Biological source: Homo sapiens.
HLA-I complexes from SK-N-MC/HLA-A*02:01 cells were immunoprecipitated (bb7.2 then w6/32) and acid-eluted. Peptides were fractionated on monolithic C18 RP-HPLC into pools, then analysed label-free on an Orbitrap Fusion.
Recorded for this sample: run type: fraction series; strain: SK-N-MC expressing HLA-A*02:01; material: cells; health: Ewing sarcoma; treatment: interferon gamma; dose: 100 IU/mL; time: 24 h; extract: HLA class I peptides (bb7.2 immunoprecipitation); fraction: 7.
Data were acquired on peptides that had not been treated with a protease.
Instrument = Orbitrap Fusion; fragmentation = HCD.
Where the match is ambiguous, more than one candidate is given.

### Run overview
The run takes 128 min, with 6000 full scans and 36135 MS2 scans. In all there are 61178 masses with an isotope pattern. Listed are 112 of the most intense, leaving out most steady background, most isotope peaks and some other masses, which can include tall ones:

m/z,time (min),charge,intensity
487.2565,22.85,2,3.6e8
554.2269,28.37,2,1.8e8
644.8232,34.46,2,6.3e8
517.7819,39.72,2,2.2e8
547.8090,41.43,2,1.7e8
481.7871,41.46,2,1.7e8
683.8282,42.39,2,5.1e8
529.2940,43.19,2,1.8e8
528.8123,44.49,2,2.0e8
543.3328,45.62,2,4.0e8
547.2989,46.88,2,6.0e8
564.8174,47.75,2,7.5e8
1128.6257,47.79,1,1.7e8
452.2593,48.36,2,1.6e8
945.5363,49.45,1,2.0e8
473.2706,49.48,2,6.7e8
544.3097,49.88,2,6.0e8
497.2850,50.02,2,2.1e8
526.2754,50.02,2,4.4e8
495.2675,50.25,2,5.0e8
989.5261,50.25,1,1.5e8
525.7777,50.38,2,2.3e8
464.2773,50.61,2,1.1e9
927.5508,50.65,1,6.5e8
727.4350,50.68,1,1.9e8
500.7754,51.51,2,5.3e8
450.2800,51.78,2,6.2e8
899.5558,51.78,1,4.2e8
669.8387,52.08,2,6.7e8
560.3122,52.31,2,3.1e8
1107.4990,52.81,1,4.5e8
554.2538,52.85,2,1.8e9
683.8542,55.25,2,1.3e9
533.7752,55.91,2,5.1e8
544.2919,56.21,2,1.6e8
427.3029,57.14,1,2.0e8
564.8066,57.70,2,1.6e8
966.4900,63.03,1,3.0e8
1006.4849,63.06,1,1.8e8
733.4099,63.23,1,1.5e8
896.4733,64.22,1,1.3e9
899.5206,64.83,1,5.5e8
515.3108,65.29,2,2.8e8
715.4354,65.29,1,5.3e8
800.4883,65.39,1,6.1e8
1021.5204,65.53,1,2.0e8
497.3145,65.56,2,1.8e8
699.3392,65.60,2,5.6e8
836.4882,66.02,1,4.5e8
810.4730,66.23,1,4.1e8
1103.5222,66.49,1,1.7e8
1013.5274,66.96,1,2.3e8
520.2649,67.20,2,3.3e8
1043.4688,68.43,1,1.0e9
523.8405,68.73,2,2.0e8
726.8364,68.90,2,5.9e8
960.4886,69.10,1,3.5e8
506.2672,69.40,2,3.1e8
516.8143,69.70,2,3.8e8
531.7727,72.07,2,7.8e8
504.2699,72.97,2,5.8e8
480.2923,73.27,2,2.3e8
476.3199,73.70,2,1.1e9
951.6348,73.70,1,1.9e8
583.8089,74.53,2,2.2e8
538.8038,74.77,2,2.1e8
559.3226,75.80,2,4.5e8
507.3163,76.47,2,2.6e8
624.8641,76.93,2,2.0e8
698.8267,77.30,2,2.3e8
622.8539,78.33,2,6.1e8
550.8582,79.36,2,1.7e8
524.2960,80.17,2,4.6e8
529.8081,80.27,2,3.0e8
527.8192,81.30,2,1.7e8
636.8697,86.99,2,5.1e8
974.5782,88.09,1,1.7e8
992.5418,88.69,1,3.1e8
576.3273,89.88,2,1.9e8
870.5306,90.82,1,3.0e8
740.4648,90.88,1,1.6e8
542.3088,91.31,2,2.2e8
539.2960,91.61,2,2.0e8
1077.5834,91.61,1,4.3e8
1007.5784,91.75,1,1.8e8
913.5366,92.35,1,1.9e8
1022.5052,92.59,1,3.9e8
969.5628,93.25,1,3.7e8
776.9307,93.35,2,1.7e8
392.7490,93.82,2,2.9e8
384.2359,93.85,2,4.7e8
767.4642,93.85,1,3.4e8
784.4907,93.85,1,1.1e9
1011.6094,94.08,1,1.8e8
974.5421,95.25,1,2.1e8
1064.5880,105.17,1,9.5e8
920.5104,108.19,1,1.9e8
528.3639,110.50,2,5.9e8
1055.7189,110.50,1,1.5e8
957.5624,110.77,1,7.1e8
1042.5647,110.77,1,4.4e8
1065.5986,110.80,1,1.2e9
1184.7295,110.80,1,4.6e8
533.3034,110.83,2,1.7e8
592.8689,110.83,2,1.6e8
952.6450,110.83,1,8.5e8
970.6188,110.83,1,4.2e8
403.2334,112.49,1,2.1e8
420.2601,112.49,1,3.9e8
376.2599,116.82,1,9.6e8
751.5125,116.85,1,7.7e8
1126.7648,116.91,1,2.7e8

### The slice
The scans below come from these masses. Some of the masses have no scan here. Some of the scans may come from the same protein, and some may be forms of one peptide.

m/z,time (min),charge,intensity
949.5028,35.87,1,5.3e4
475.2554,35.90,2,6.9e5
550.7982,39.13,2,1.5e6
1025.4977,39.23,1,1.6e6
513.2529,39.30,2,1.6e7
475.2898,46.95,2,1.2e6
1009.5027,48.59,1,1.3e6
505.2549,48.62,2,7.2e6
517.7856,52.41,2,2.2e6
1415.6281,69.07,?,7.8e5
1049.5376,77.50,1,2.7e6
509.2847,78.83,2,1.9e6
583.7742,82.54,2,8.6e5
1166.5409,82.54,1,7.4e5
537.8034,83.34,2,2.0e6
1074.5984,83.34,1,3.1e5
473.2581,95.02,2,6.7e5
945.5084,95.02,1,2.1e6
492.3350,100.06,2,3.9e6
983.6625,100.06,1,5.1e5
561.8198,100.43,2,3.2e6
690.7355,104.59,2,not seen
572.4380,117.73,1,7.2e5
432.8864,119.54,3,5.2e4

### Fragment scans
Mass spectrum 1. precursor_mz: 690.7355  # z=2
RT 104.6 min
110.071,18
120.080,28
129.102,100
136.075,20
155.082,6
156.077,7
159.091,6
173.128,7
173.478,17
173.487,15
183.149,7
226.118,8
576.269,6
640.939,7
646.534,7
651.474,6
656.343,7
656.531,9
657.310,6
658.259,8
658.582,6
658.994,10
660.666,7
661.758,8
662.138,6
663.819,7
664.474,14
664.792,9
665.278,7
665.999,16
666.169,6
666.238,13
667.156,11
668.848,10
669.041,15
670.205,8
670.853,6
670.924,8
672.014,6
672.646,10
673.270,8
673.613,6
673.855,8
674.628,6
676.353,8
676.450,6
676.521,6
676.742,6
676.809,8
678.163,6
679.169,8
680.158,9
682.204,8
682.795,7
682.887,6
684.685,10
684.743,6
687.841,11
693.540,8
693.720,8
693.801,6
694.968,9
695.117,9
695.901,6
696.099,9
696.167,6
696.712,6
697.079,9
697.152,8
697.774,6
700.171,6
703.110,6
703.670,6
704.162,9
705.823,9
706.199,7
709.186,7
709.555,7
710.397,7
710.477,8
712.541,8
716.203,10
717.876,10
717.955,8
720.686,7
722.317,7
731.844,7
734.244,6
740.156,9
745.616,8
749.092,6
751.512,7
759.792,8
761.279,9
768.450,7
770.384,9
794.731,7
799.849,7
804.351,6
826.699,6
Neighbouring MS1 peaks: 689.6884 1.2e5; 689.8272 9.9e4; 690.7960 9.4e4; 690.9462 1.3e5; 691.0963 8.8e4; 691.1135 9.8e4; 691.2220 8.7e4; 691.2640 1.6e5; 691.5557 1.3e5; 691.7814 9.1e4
Putative peptide: unknown

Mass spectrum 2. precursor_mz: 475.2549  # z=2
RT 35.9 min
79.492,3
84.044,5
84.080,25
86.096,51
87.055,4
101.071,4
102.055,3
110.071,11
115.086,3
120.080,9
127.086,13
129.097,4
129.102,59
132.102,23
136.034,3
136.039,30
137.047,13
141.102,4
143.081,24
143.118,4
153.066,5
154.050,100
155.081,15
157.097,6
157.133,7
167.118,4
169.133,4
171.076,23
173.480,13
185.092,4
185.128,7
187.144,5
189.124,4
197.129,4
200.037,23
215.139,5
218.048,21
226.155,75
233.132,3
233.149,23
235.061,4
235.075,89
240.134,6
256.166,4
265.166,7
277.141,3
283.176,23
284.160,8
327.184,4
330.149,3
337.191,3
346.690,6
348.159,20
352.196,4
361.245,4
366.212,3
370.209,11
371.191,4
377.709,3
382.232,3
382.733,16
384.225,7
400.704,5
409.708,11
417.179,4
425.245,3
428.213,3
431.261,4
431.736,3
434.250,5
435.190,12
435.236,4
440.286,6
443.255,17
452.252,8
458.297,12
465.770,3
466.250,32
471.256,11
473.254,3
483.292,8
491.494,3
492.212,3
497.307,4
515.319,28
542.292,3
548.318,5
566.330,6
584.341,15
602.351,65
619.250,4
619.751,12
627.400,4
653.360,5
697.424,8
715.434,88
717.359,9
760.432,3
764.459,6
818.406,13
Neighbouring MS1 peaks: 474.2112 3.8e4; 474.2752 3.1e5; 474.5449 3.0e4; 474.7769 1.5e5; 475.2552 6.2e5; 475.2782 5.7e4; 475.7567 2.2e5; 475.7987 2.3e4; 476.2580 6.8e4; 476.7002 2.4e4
Putative peptide: SM(+15.99)LSGPKTL
Probability correct: 99%
Source protein: Tuberin (TSC2, P49815)
Peak labels:
132.102 → y1
233.149 → y2
361.245 → y3
458.297 → y4
515.319 → y5
602.351 → y6
715.434 → y7
431.736 → y8²⁺
235.075 → b2
348.159 → b3
435.190 → b4
492.212 → b5
717.359 → b7
818.406 → b8
409.708 → b8²⁺
215.139 → y2-H2O
440.286 → y4-H2O
497.307 → y5-H2O
584.341 → y6-H2O
697.424 → y7-H2O
171.076 → b2-CH4SO
284.160 → b3-CH4SO
330.149 → b3-H2O
371.191 → b4-CH4SO
417.179 → b4-H2O
428.213 → b5-CH4SO
653.360 → b7-CH4SO
400.704 → b8-H2O²⁺
443.255 → parent-CH4SO²⁺
466.250 → parent-H2O²⁺
127.086 → int(GP-CO)
155.081 → int(GP)
226.155 → int(PK)
283.176 → int(GPK)
370.209 → int(SGPK)
384.225 → int(GPKT)
84.080 → Imm-K-NH3
86.096 → Imm-L/I

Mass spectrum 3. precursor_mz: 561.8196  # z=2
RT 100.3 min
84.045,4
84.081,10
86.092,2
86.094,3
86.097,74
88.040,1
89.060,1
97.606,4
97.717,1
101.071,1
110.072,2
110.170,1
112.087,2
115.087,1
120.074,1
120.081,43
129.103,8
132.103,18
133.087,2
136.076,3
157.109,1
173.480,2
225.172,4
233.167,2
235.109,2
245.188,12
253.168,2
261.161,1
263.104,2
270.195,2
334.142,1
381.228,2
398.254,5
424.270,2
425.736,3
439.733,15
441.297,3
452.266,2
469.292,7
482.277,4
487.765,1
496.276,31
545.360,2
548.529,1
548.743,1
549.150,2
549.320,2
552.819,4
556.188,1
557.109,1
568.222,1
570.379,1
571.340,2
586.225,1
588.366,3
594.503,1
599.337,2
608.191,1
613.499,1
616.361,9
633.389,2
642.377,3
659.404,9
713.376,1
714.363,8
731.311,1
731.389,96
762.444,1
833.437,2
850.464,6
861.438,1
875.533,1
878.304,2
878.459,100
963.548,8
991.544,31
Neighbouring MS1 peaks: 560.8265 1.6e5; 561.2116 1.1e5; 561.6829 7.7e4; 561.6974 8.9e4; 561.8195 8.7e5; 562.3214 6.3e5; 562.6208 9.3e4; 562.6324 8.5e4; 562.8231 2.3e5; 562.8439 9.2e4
Putative peptide: RLQAFDFLL
Probability correct: 99%
Source protein: Tuberin (TSC2, P49815)
Peak labels:
132.103 → y1
245.188 → y2
270.195 → b2
398.254 → b3
469.292 → b4
616.361 → b5
731.389 → b6
878.459 → b7
439.733 → b7²⁺
991.544 → b8
496.276 → b8²⁺
253.168 → b2-NH3
381.228 → b3-NH3
452.266 → b4-NH3
599.337 → b5-NH3
713.376 → b6-H2O
714.363 → b6-NH3
861.438 → b7-NH3
487.765 → b8-NH3²⁺
441.297 → a4
588.366 → a5
850.464 → a7
963.548 → a8
552.819 → parent-H2O²⁺
233.167 → int(FL-CO)
235.109 → int(FD-CO)
261.161 → int(FL)
263.104 → int(FD)
334.142 → int(AFD)
84.045 → Imm-Q-NH3
86.097 → Imm-L/I
88.040 → Imm-D
101.071 → Imm-Q
112.087 → Imm-R-NH3
120.081 → Imm-F

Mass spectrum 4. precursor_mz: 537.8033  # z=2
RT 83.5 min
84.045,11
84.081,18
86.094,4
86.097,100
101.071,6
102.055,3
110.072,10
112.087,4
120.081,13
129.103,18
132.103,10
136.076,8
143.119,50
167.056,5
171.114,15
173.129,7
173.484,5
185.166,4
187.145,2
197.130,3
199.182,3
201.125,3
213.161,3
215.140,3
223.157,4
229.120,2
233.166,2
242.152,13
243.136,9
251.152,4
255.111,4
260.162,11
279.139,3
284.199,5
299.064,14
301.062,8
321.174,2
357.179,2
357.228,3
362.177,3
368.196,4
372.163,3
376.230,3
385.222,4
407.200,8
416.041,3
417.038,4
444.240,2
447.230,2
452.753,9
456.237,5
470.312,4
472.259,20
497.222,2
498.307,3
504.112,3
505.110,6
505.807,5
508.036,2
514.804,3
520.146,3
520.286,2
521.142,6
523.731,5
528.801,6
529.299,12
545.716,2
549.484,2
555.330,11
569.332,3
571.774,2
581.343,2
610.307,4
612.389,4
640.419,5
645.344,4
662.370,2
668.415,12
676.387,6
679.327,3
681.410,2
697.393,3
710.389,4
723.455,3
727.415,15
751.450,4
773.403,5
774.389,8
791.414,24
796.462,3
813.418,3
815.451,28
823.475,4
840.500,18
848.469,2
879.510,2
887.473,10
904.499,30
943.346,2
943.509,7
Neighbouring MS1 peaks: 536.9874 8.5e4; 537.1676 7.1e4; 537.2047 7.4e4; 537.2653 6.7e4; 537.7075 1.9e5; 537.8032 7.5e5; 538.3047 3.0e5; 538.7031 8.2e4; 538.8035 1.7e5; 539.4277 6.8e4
Putative peptide: GLLDRIM(+15.99)QL
Probability correct: 99%
Source protein: Phenylalanine--tRNA ligase beta subunit (FARSB, Q9NSD9)
Peak labels:
132.103 → y1
260.162 → y2
407.200 → y3
520.286 → y4
676.387 → y5
791.414 → y6
904.499 → y7
452.753 → y7²⁺
171.114 → b2
284.199 → b3
555.330 → b5
668.415 → b6
815.451 → b7
943.509 → b8
472.259 → b8²⁺
242.152 → y2-H2O
243.136 → y2-NH3
612.389 → y5-CH4SO
727.415 → y6-CH4SO
773.403 → y6-H2O
774.389 → y6-NH3
840.500 → y7-CH4SO
887.473 → y7-NH3
444.240 → y7-NH3²⁺
751.450 → b7-CH4SO
879.510 → b8-CH4SO
143.119 → a2
640.419 → a6
505.807 → parent-CH4SO²⁺
528.801 → parent-H2O²⁺
529.299 → parent-NH3²⁺
201.125 → int(LD-CO)
229.120 → int(LD)
385.222 → int(LDR)
498.307 → int(LLDR)
84.045 → Imm-Q-NH3
86.097 → Imm-L/I
101.071 → Imm-Q
112.087 → Imm-R-NH3

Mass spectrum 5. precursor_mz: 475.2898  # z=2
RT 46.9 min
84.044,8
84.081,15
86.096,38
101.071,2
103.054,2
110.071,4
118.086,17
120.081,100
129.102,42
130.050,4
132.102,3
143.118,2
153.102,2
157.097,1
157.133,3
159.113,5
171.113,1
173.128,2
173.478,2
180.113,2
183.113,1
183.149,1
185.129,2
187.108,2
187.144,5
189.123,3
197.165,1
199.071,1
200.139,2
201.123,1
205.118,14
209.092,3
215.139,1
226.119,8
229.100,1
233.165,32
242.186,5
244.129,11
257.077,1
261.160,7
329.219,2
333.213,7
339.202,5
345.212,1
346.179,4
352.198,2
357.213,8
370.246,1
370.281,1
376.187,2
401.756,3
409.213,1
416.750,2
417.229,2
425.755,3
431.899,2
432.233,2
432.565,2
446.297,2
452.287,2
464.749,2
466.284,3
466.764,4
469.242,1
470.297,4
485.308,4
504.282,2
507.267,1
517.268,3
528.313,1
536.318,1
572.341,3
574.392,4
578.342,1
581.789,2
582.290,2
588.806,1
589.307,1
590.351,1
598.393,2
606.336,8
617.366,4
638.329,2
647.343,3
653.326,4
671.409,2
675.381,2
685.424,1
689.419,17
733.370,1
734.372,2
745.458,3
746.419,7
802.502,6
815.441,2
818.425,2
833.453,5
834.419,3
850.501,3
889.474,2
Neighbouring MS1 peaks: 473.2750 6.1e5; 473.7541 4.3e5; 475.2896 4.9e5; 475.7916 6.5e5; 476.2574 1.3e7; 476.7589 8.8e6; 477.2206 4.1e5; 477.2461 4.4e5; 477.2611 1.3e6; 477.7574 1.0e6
Putative peptide: FLDKIKSV
Probability correct: 99%
Source protein: IQ motif and ubiquitin-like domain-containing protein (IQUB, Q8NA54)
Peak labels:
118.086 → y1
205.118 → y2
333.213 → y3
446.297 → y4
574.392 → y5
689.419 → y6
345.212 → y6²⁺
802.502 → y7
401.756 → y7²⁺
261.160 → b2
376.187 → b3
504.282 → b4
617.366 → b5
745.458 → b6
416.750 → b7²⁺
187.108 → y2-H2O
215.139 → y4-NH3²⁺
671.409 → y6-H2O
244.129 → b4-NH3²⁺
233.165 → a2
466.284 → parent-H2O²⁺
242.186 → int(KI)
329.219 → int(IKS)
357.213 → int(LDK)
370.281 → int(KIK)
470.297 → int(LDKI)
485.308 → int(DKIK)
84.081 → Imm-K-NH3
86.096 → Imm-L/I
120.081 → Imm-F
Another precursor seems to contribute: KQIGTFASV (2+, m/z 475.77): b3 370.246, b5 528.313, b6 675.381, b7 746.419, b8 833.453

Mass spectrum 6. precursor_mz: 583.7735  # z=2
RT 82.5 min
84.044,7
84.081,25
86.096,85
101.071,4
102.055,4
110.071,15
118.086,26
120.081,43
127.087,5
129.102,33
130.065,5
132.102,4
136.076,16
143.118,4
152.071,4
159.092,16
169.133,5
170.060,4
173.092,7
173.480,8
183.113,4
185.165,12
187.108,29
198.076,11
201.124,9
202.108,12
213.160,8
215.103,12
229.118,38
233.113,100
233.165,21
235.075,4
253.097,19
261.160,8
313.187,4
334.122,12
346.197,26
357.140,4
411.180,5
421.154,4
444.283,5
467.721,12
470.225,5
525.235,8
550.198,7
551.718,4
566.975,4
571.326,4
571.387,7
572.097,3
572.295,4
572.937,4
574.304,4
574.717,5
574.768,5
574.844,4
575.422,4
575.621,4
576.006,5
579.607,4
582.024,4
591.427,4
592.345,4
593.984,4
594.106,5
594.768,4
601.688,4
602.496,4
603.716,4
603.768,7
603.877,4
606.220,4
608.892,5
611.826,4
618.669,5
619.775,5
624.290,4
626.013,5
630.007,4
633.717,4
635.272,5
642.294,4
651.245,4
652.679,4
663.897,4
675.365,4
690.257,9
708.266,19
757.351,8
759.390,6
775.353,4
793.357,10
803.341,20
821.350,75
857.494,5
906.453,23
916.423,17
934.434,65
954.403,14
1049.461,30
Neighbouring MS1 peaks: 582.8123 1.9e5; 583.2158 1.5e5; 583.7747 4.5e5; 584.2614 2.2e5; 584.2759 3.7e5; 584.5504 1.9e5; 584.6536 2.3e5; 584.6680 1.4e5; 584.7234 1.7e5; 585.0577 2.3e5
Putative peptide: WM(+15.99)SETGIIDV
Probability correct: 99%
Source protein: Neutral alpha-glucosidase AB (GANAB, Q14697)
Peak labels:
118.086 → y1
233.113 → y2
346.197 → y3
334.122 → b2
421.154 → b3
550.198 → b4
651.245 → b5
708.266 → b6
821.350 → b7
934.434 → b8
1049.461 → b9
215.103 → y2-H2O
690.257 → b6-H2O
757.351 → b7-CH4SO
803.341 → b7-H2O
916.423 → b8-H2O
793.357 → a7
574.768 → parent-H2O²⁺
201.124 → int(ID-CO)
229.118 → int(ID)
235.075 → int(M(+15.99)S)
84.044 → Imm-E-H2O
86.096 → Imm-L/I
102.055 → Imm-E
159.092 → Imm-W

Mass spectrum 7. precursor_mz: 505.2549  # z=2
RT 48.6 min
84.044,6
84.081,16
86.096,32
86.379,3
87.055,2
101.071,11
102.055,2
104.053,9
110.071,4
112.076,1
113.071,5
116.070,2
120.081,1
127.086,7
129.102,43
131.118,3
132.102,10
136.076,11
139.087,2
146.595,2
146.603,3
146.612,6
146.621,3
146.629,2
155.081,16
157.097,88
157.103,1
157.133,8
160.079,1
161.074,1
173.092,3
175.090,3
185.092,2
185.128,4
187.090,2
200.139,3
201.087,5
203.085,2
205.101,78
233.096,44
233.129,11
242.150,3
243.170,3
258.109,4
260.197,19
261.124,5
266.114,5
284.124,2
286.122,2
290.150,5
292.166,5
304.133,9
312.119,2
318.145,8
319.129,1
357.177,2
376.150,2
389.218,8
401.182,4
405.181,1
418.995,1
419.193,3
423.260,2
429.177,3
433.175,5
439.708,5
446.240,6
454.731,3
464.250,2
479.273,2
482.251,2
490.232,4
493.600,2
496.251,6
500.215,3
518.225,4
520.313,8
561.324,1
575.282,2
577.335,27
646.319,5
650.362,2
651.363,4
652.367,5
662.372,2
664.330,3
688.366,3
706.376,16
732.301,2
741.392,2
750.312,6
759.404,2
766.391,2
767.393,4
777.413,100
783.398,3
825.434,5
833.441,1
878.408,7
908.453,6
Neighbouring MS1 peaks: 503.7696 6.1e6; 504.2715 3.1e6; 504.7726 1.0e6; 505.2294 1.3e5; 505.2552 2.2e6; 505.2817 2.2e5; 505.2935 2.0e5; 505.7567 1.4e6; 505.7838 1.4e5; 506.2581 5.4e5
Putative peptide: TMAEGPYKI
Probability correct: 99%
Source protein: Neutral alpha-glucosidase AB (GANAB, Q14697)
Peak labels:
132.102 → y1
260.197 → y2
423.260 → y3
520.313 → y4
577.335 → y5
706.376 → y6
777.413 → y7
908.453 → y8
454.731 → y8²⁺
233.096 → b2
304.133 → b3
433.175 → b4
750.312 → b7
878.408 → b8
439.708 → b8²⁺
243.170 → y2-NH3
688.366 → y6-H2O
759.404 → y7-H2O
286.122 → b3-H2O
732.301 → b7-H2O
205.101 → a2
405.181 → a4
496.251 → parent-H2O²⁺
127.086 → int(GP-CO)
155.081 → int(GP)
173.092 → int(AE-CO)
175.090 → int(MA-CO)
201.087 → int(AE)
203.085 → int(MA)
233.129 → int(PY-CO)
258.109 → int(AEG)
261.124 → int(PY)
266.114 → int(EGP-H2O)
284.124 → int(EGP)
292.166 → int(YK)
318.145 → int(GPY)
389.218 → int(PYK)
446.240 → int(GPYK)
84.044 → Imm-E-H2O
84.081 → Imm-K-NH3
86.096 → Imm-L/I
102.055 → Imm-E
104.053 → Imm-M
136.076 → Imm-Y

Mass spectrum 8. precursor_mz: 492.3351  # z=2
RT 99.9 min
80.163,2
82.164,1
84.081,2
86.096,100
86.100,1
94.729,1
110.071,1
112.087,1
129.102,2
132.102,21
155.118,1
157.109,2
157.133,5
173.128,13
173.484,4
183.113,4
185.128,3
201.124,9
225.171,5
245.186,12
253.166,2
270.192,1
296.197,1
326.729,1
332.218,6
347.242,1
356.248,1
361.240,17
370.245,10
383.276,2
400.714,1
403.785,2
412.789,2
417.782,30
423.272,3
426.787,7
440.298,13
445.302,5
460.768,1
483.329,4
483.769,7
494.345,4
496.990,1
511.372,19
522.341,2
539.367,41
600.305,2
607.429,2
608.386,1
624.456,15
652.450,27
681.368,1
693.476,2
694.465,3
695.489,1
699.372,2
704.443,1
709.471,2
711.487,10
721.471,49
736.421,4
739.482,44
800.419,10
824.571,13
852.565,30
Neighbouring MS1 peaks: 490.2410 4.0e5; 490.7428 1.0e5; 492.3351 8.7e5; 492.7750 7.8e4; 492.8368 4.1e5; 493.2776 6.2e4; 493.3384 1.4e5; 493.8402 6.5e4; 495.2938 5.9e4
Putative peptide: RLLGVISLL
Probability correct: 99%
Source protein: Peroxisome biogenesis factor 10 (PEX10, O60683)
Peak labels:
132.102 → y1
245.186 → y2
332.218 → y3
445.302 → y4
270.192 → b2
383.276 → b3
440.298 → b4
539.367 → b5
652.450 → b6
326.729 → b6²⁺
739.482 → b7
370.245 → b7²⁺
852.565 → b8
426.787 → b8²⁺
253.166 → b2-NH3
423.272 → b4-NH3
522.341 → b5-NH3
721.471 → b7-H2O
361.240 → b7-H2O²⁺
417.782 → b8-H2O²⁺
511.372 → a5
624.456 → a6
711.487 → a7
824.571 → a8
483.329 → parent-H2O²⁺
173.128 → int(IS-CO)
183.113 → int(IS-H2O)
201.124 → int(IS)
86.096 → Imm-L/I
112.087 → Imm-R-NH3

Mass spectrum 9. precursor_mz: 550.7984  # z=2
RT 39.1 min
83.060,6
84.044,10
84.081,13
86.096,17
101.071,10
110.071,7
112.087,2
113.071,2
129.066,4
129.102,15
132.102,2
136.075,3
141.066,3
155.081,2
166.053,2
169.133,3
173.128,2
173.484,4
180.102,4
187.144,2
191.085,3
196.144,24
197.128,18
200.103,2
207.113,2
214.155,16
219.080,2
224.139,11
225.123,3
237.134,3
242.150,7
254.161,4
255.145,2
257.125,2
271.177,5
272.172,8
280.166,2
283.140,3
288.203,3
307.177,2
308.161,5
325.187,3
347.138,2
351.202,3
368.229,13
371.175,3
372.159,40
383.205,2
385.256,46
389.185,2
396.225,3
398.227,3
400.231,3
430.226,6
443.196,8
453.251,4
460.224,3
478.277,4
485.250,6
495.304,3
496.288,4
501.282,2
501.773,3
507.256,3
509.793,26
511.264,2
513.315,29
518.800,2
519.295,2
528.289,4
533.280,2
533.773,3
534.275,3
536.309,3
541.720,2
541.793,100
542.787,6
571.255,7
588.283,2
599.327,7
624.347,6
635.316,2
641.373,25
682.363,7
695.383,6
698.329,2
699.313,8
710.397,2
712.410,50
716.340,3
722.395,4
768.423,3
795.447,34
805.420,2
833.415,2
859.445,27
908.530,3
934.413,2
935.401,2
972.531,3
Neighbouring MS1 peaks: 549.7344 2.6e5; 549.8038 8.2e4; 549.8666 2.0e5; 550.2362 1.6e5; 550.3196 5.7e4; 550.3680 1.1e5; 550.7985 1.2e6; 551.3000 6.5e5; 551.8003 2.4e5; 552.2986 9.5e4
Putative peptide: QLM(+15.99)AQQPRL
Probability correct: 99%
Source protein: DNA repair protein XRCC3 (XRCC3, O43542)
Peak labels:
132.102 → y1
288.203 → y2
385.256 → y3
513.315 → y4
641.373 → y5
712.410 → y6
859.445 → y7
430.226 → y7²⁺
972.531 → y8
242.150 → b2
389.185 → b3
460.224 → b4
588.283 → b5
716.340 → b6
485.250 → b8²⁺
271.177 → y2-NH3
368.229 → y3-NH3
495.304 → y4-H2O
496.288 → y4-NH3
624.347 → y5-NH3
695.383 → y6-NH3
795.447 → y7-CH4SO
398.227 → y7-CH4SO²⁺
908.530 → y8-CH4SO
224.139 → b2-H2O
225.123 → b2-NH3
325.187 → b3-CH4SO
371.175 → b3-H2O
372.159 → b3-NH3
396.225 → b4-CH4SO
443.196 → b4-NH3
571.255 → b5-NH3
698.329 → b6-H2O
699.313 → b6-NH3
101.071 → a1
214.155 → a2
518.800 → parent-CH4SO²⁺
541.793 → parent-H2O²⁺
191.085 → int(M(+15.99)A-CO)
200.103 → int(AQ)
219.080 → int(M(+15.99)A)
254.161 → int(PR)
257.125 → int(QQ)
347.138 → int(M(+15.99)AQ)
84.044 → Imm-Q-NH3
86.096 → Imm-L/I
112.087 → Imm-R-NH3

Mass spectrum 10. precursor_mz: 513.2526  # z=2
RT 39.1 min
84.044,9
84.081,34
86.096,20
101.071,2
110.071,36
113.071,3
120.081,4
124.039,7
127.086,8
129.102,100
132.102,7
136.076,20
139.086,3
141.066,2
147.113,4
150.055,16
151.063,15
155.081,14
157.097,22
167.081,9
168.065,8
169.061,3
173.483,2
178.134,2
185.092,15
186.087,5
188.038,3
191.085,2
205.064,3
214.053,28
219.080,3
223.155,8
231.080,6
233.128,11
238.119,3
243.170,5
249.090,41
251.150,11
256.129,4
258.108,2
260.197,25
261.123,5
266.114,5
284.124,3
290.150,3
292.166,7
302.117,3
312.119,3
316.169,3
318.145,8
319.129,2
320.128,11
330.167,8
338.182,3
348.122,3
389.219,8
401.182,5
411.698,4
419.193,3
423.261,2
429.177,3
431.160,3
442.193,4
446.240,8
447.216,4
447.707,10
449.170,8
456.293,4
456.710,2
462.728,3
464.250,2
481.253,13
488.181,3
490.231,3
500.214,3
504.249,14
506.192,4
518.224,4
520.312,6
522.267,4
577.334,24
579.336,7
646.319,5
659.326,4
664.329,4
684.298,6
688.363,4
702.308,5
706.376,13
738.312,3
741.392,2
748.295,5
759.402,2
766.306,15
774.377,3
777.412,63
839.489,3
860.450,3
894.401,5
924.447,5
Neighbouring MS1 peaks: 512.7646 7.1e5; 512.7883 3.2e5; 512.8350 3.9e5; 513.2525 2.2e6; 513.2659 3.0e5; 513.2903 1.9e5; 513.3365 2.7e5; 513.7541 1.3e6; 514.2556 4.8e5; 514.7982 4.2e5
Relative to scan 7, this peptide measures about 16.00 Da heavier. The peaks in common include scan 7's y1, y2, y3, y4, y5, y6 and y7. Moved by the same mass: that scan's b2 to 249.090, b3 to 320.128, b4 to 449.170, b7 to 766.306, b8 to 894.401.
Putative peptide: TM(+15.99)AEGPYKI
Probability correct: 99%
Source protein: Neutral alpha-glucosidase AB (GANAB, Q14697)
Peak labels:
132.102 → y1
260.197 → y2
423.261 → y3
520.312 → y4
577.334 → y5
706.376 → y6
777.412 → y7
924.447 → y8
462.728 → y8²⁺
249.090 → b2
320.128 → b3
449.170 → b4
506.192 → b5
766.306 → b7
894.401 → b8
447.707 → b8²⁺
243.170 → y2-NH3
688.363 → y6-H2O
759.402 → y7-H2O
860.450 → y8-CH4SO
185.092 → b2-CH4SO
231.080 → b2-H2O
256.129 → b3-CH4SO
302.117 → b3-H2O
431.160 → b4-H2O
442.193 → b5-CH4SO
488.181 → b5-H2O
702.308 → b7-CH4SO
748.295 → b7-H2O
738.312 → a7
481.253 → parent-CH4SO²⁺
504.249 → parent-H2O²⁺
258.108 → int(AEG)
266.114 → int(EGP-H2O)
284.124 → int(EGP)
318.145 → int(GPY)
348.122 → int(M(+15.99)AE)
389.219 → int(PYK)
446.240 → int(GPYK)
84.044 → Imm-E-H2O
84.081 → Imm-K-NH3
86.096 → Imm-L/I
136.076 → Imm-Y

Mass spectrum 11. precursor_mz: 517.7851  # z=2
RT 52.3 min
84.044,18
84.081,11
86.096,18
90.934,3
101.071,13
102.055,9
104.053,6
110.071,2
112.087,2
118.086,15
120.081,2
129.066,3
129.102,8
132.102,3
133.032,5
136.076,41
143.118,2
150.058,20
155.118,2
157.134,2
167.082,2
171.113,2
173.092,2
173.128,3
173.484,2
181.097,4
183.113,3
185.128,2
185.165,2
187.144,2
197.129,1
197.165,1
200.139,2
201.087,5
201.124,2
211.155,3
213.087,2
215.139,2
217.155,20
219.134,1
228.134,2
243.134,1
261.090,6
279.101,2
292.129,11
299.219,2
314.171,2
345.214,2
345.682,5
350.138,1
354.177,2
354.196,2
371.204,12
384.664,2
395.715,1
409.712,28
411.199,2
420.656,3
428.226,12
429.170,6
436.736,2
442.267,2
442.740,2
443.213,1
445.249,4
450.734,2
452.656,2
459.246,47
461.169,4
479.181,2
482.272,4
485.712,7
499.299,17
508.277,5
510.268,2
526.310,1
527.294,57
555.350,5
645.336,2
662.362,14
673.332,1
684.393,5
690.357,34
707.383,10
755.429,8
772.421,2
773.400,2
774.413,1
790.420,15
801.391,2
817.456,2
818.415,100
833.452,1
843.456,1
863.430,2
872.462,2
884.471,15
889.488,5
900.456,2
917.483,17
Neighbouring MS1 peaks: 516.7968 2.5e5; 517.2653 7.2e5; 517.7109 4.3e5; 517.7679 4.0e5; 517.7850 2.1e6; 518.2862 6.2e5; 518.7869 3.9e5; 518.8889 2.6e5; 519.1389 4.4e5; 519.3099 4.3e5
Putative peptide: RVDGVYQVV
Probability correct: 99%
Source protein: UDP-N-acetylhexosamine pyrophosphorylase (UAP1, Q16222)
Peak labels:
118.086 → y1
217.155 → y2
345.214 → y3
508.277 → y4
371.204 → b3
428.226 → b4
527.294 → b5
690.357 → b6
345.682 → b6²⁺
818.415 → b7
409.712 → b7²⁺
917.483 → b8
459.246 → b8²⁺
354.177 → b3-NH3
411.199 → b4-NH3
510.268 → b5-NH3
673.332 → b6-NH3
801.391 → b7-NH3
900.456 → b8-NH3
450.734 → b8-NH3²⁺
499.299 → a5
662.362 → a6
790.420 → a7
889.488 → a8
200.139 → int(QV-CO)
228.134 → int(QV)
292.129 → int(YQ)
84.044 → Imm-Q-NH3
101.071 → Imm-Q
112.087 → Imm-R-NH3
136.076 → Imm-Y
Another precursor seems to contribute: KIAEIEAEM (2+, m/z 517.27): y1 150.058, y2 279.101, y3 350.138, b4 442.267, y4 479.181, b5 555.350, b6 684.393, b7 755.429, b8 884.471

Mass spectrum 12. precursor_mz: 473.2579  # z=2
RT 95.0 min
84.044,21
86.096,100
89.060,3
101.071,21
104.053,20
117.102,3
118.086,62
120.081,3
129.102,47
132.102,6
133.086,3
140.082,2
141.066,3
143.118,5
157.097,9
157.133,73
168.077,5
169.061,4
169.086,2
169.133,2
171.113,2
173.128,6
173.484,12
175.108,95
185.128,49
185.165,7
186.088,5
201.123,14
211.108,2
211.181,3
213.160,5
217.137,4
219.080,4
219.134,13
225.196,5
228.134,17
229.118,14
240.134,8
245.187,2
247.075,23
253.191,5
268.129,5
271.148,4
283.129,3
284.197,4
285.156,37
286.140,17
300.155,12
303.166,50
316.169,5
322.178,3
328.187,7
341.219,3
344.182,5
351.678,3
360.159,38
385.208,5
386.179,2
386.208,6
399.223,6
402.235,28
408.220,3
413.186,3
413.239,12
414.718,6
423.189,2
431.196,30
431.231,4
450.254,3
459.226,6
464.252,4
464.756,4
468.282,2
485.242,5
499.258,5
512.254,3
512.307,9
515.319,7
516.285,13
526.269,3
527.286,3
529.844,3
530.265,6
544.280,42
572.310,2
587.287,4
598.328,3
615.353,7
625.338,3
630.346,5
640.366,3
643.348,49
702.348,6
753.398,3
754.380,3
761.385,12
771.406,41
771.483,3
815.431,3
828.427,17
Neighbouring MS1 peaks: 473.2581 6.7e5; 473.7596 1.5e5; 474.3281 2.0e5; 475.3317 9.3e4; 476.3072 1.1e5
Putative peptide: ALMDLVQGV
Probability correct: 99%
Source protein: All trans-polyprenyl-diphosphate synthase PDSS2 (PDSS2, Q86YH6)
Peak labels:
118.086 → y1
175.108 → y2
303.166 → y3
402.235 → y4
515.319 → y5
630.346 → y6
761.385 → y7
185.128 → b2
316.169 → b3
431.196 → b4
544.280 → b5
643.348 → b6
771.406 → b7
828.427 → b8
157.097 → y2-H2O
285.156 → y3-H2O
286.140 → y3-NH3
385.208 → y4-NH3
413.186 → b4-H2O
526.269 → b5-H2O
625.338 → b6-H2O
753.398 → b7-H2O
754.380 → b7-NH3
157.133 → a2
516.285 → a5
615.353 → a6
464.252 → parent-H2O²⁺
185.165 → int(LV-CO)
186.088 → int(QG)
201.123 → int(DL-CO)
213.160 → int(LV)
219.080 → int(MD-CO)
228.134 → int(VQ)
229.118 → int(DL)
247.075 → int(MD)
328.187 → int(DLV)
341.219 → int(LVQ)
360.159 → int(LMD)
459.226 → int(MDLV)
84.044 → Imm-Q-NH3
86.096 → Imm-L/I
101.071 → Imm-Q
104.053 → Imm-M
464.756 → parent-H2O²⁺+i

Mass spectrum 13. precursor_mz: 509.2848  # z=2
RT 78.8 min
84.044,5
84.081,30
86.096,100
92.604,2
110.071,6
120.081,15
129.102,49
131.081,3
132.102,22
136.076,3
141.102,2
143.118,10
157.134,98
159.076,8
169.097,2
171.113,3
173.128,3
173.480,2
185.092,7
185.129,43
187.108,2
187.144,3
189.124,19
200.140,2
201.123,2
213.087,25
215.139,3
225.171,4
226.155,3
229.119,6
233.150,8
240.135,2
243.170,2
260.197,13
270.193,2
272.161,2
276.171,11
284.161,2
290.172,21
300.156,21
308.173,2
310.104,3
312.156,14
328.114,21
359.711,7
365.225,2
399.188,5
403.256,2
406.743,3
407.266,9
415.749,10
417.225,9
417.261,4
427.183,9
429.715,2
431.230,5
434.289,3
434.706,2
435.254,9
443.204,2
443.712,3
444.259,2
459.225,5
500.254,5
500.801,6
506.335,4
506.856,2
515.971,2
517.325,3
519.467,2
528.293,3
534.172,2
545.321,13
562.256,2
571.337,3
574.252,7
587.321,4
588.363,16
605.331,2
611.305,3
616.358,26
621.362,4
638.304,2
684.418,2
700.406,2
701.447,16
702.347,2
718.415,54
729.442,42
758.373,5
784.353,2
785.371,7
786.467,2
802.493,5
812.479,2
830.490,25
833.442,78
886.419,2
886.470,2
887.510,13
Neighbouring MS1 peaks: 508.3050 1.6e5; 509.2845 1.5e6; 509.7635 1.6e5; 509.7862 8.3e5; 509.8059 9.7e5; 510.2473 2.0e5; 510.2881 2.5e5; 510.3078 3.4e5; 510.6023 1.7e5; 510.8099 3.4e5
Putative peptide: AIDPDVFKI
Probability correct: 99%
Source protein: Mitotic-spindle organizing protein 2B (MZT2B, Q6NZ67)
Peak labels:
132.102 → y1
260.197 → y2
407.266 → y3
506.335 → y4
621.362 → y5
718.415 → y6
359.711 → y6²⁺
833.442 → y7
417.225 → y7²⁺
185.129 → b2
300.156 → b3
611.305 → b6
758.373 → b7
886.470 → b8
243.170 → y2-NH3
700.406 → y6-H2O
157.134 → a2
272.161 → a3
185.092 → int(DP-CO)
201.123 → int(ID-CO)
213.087 → int(DP)
229.119 → int(ID)
276.171 → int(FK)
312.156 → int(PDV)
328.114 → int(DPD)
427.183 → int(DPDV)
459.225 → int(PDVF)
587.321 → int(PDVFK)
84.081 → Imm-K-NH3
86.096 → Imm-L/I
120.081 → Imm-F

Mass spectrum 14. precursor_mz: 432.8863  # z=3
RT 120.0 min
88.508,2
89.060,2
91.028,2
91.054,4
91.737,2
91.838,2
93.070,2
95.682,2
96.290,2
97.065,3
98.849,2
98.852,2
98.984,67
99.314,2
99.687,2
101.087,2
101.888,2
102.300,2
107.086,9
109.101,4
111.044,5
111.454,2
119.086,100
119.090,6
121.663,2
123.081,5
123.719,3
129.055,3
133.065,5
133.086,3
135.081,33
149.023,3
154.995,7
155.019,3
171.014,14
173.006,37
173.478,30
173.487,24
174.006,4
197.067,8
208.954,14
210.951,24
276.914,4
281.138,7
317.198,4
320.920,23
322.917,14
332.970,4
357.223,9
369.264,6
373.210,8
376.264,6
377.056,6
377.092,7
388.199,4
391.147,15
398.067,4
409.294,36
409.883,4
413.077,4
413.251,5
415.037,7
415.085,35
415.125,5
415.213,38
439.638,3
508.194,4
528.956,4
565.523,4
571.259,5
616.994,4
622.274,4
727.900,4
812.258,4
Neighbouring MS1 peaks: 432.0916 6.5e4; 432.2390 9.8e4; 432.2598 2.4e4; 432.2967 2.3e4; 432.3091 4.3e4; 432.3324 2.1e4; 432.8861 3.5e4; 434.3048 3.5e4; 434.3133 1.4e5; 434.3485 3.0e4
Putative peptide: none found

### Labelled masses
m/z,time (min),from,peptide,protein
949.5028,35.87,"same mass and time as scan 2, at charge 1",SM(+15.99)LSGPKTL,TSC2
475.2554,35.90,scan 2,SM(+15.99)LSGPKTL,TSC2
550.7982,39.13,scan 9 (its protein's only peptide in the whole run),QLM(+15.99)AQQPRL,XRCC3 (rests on one peptide)
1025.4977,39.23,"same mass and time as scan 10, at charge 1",TM(+15.99)AEGPYKI,GANAB
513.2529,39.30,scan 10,TM(+15.99)AEGPYKI,GANAB
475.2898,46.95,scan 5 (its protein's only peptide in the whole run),FLDKIKSV,IQUB (rests on one peptide)
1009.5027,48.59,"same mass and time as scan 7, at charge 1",TMAEGPYKI,GANAB
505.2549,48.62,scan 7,TMAEGPYKI,GANAB
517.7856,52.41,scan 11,RVDGVYQVV,UAP1
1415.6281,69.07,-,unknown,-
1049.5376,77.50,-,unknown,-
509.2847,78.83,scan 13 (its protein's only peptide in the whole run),AIDPDVFKI,MZT2B (rests on one peptide)
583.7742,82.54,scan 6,WM(+15.99)SETGIIDV,GANAB
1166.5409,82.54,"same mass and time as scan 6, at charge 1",WM(+15.99)SETGIIDV,GANAB
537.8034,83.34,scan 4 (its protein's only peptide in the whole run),GLLDRIM(+15.99)QL,FARSB (rests on one peptide)
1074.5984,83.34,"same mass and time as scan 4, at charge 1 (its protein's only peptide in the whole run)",GLLDRIM(+15.99)QL,FARSB (rests on one peptide)
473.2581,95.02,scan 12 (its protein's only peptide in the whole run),ALMDLVQGV,PDSS2 (rests on one peptide)
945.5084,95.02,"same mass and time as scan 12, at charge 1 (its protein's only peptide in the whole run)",ALMDLVQGV,PDSS2 (rests on one peptide)
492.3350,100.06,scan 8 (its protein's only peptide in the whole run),RLLGVISLL,PEX10 (rests on one peptide)
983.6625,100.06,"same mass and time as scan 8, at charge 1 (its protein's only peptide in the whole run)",RLLGVISLL,PEX10 (rests on one peptide)
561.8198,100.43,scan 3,RLQAFDFLL,TSC2
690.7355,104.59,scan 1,unknown,-
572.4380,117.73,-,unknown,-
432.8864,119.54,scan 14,unknown,-

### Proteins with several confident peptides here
- Scans 2 and 3: 2 peptides of Tuberin (TSC2, P49815). These scans cover residues 611-619 and 739-747 of its 1807 residues.
- Scans 6, 7 and 10: 2 peptides of Neutral alpha-glucosidase AB (GANAB, Q14697). These scans cover residues 141-149 and 355-364 of its 944 residues.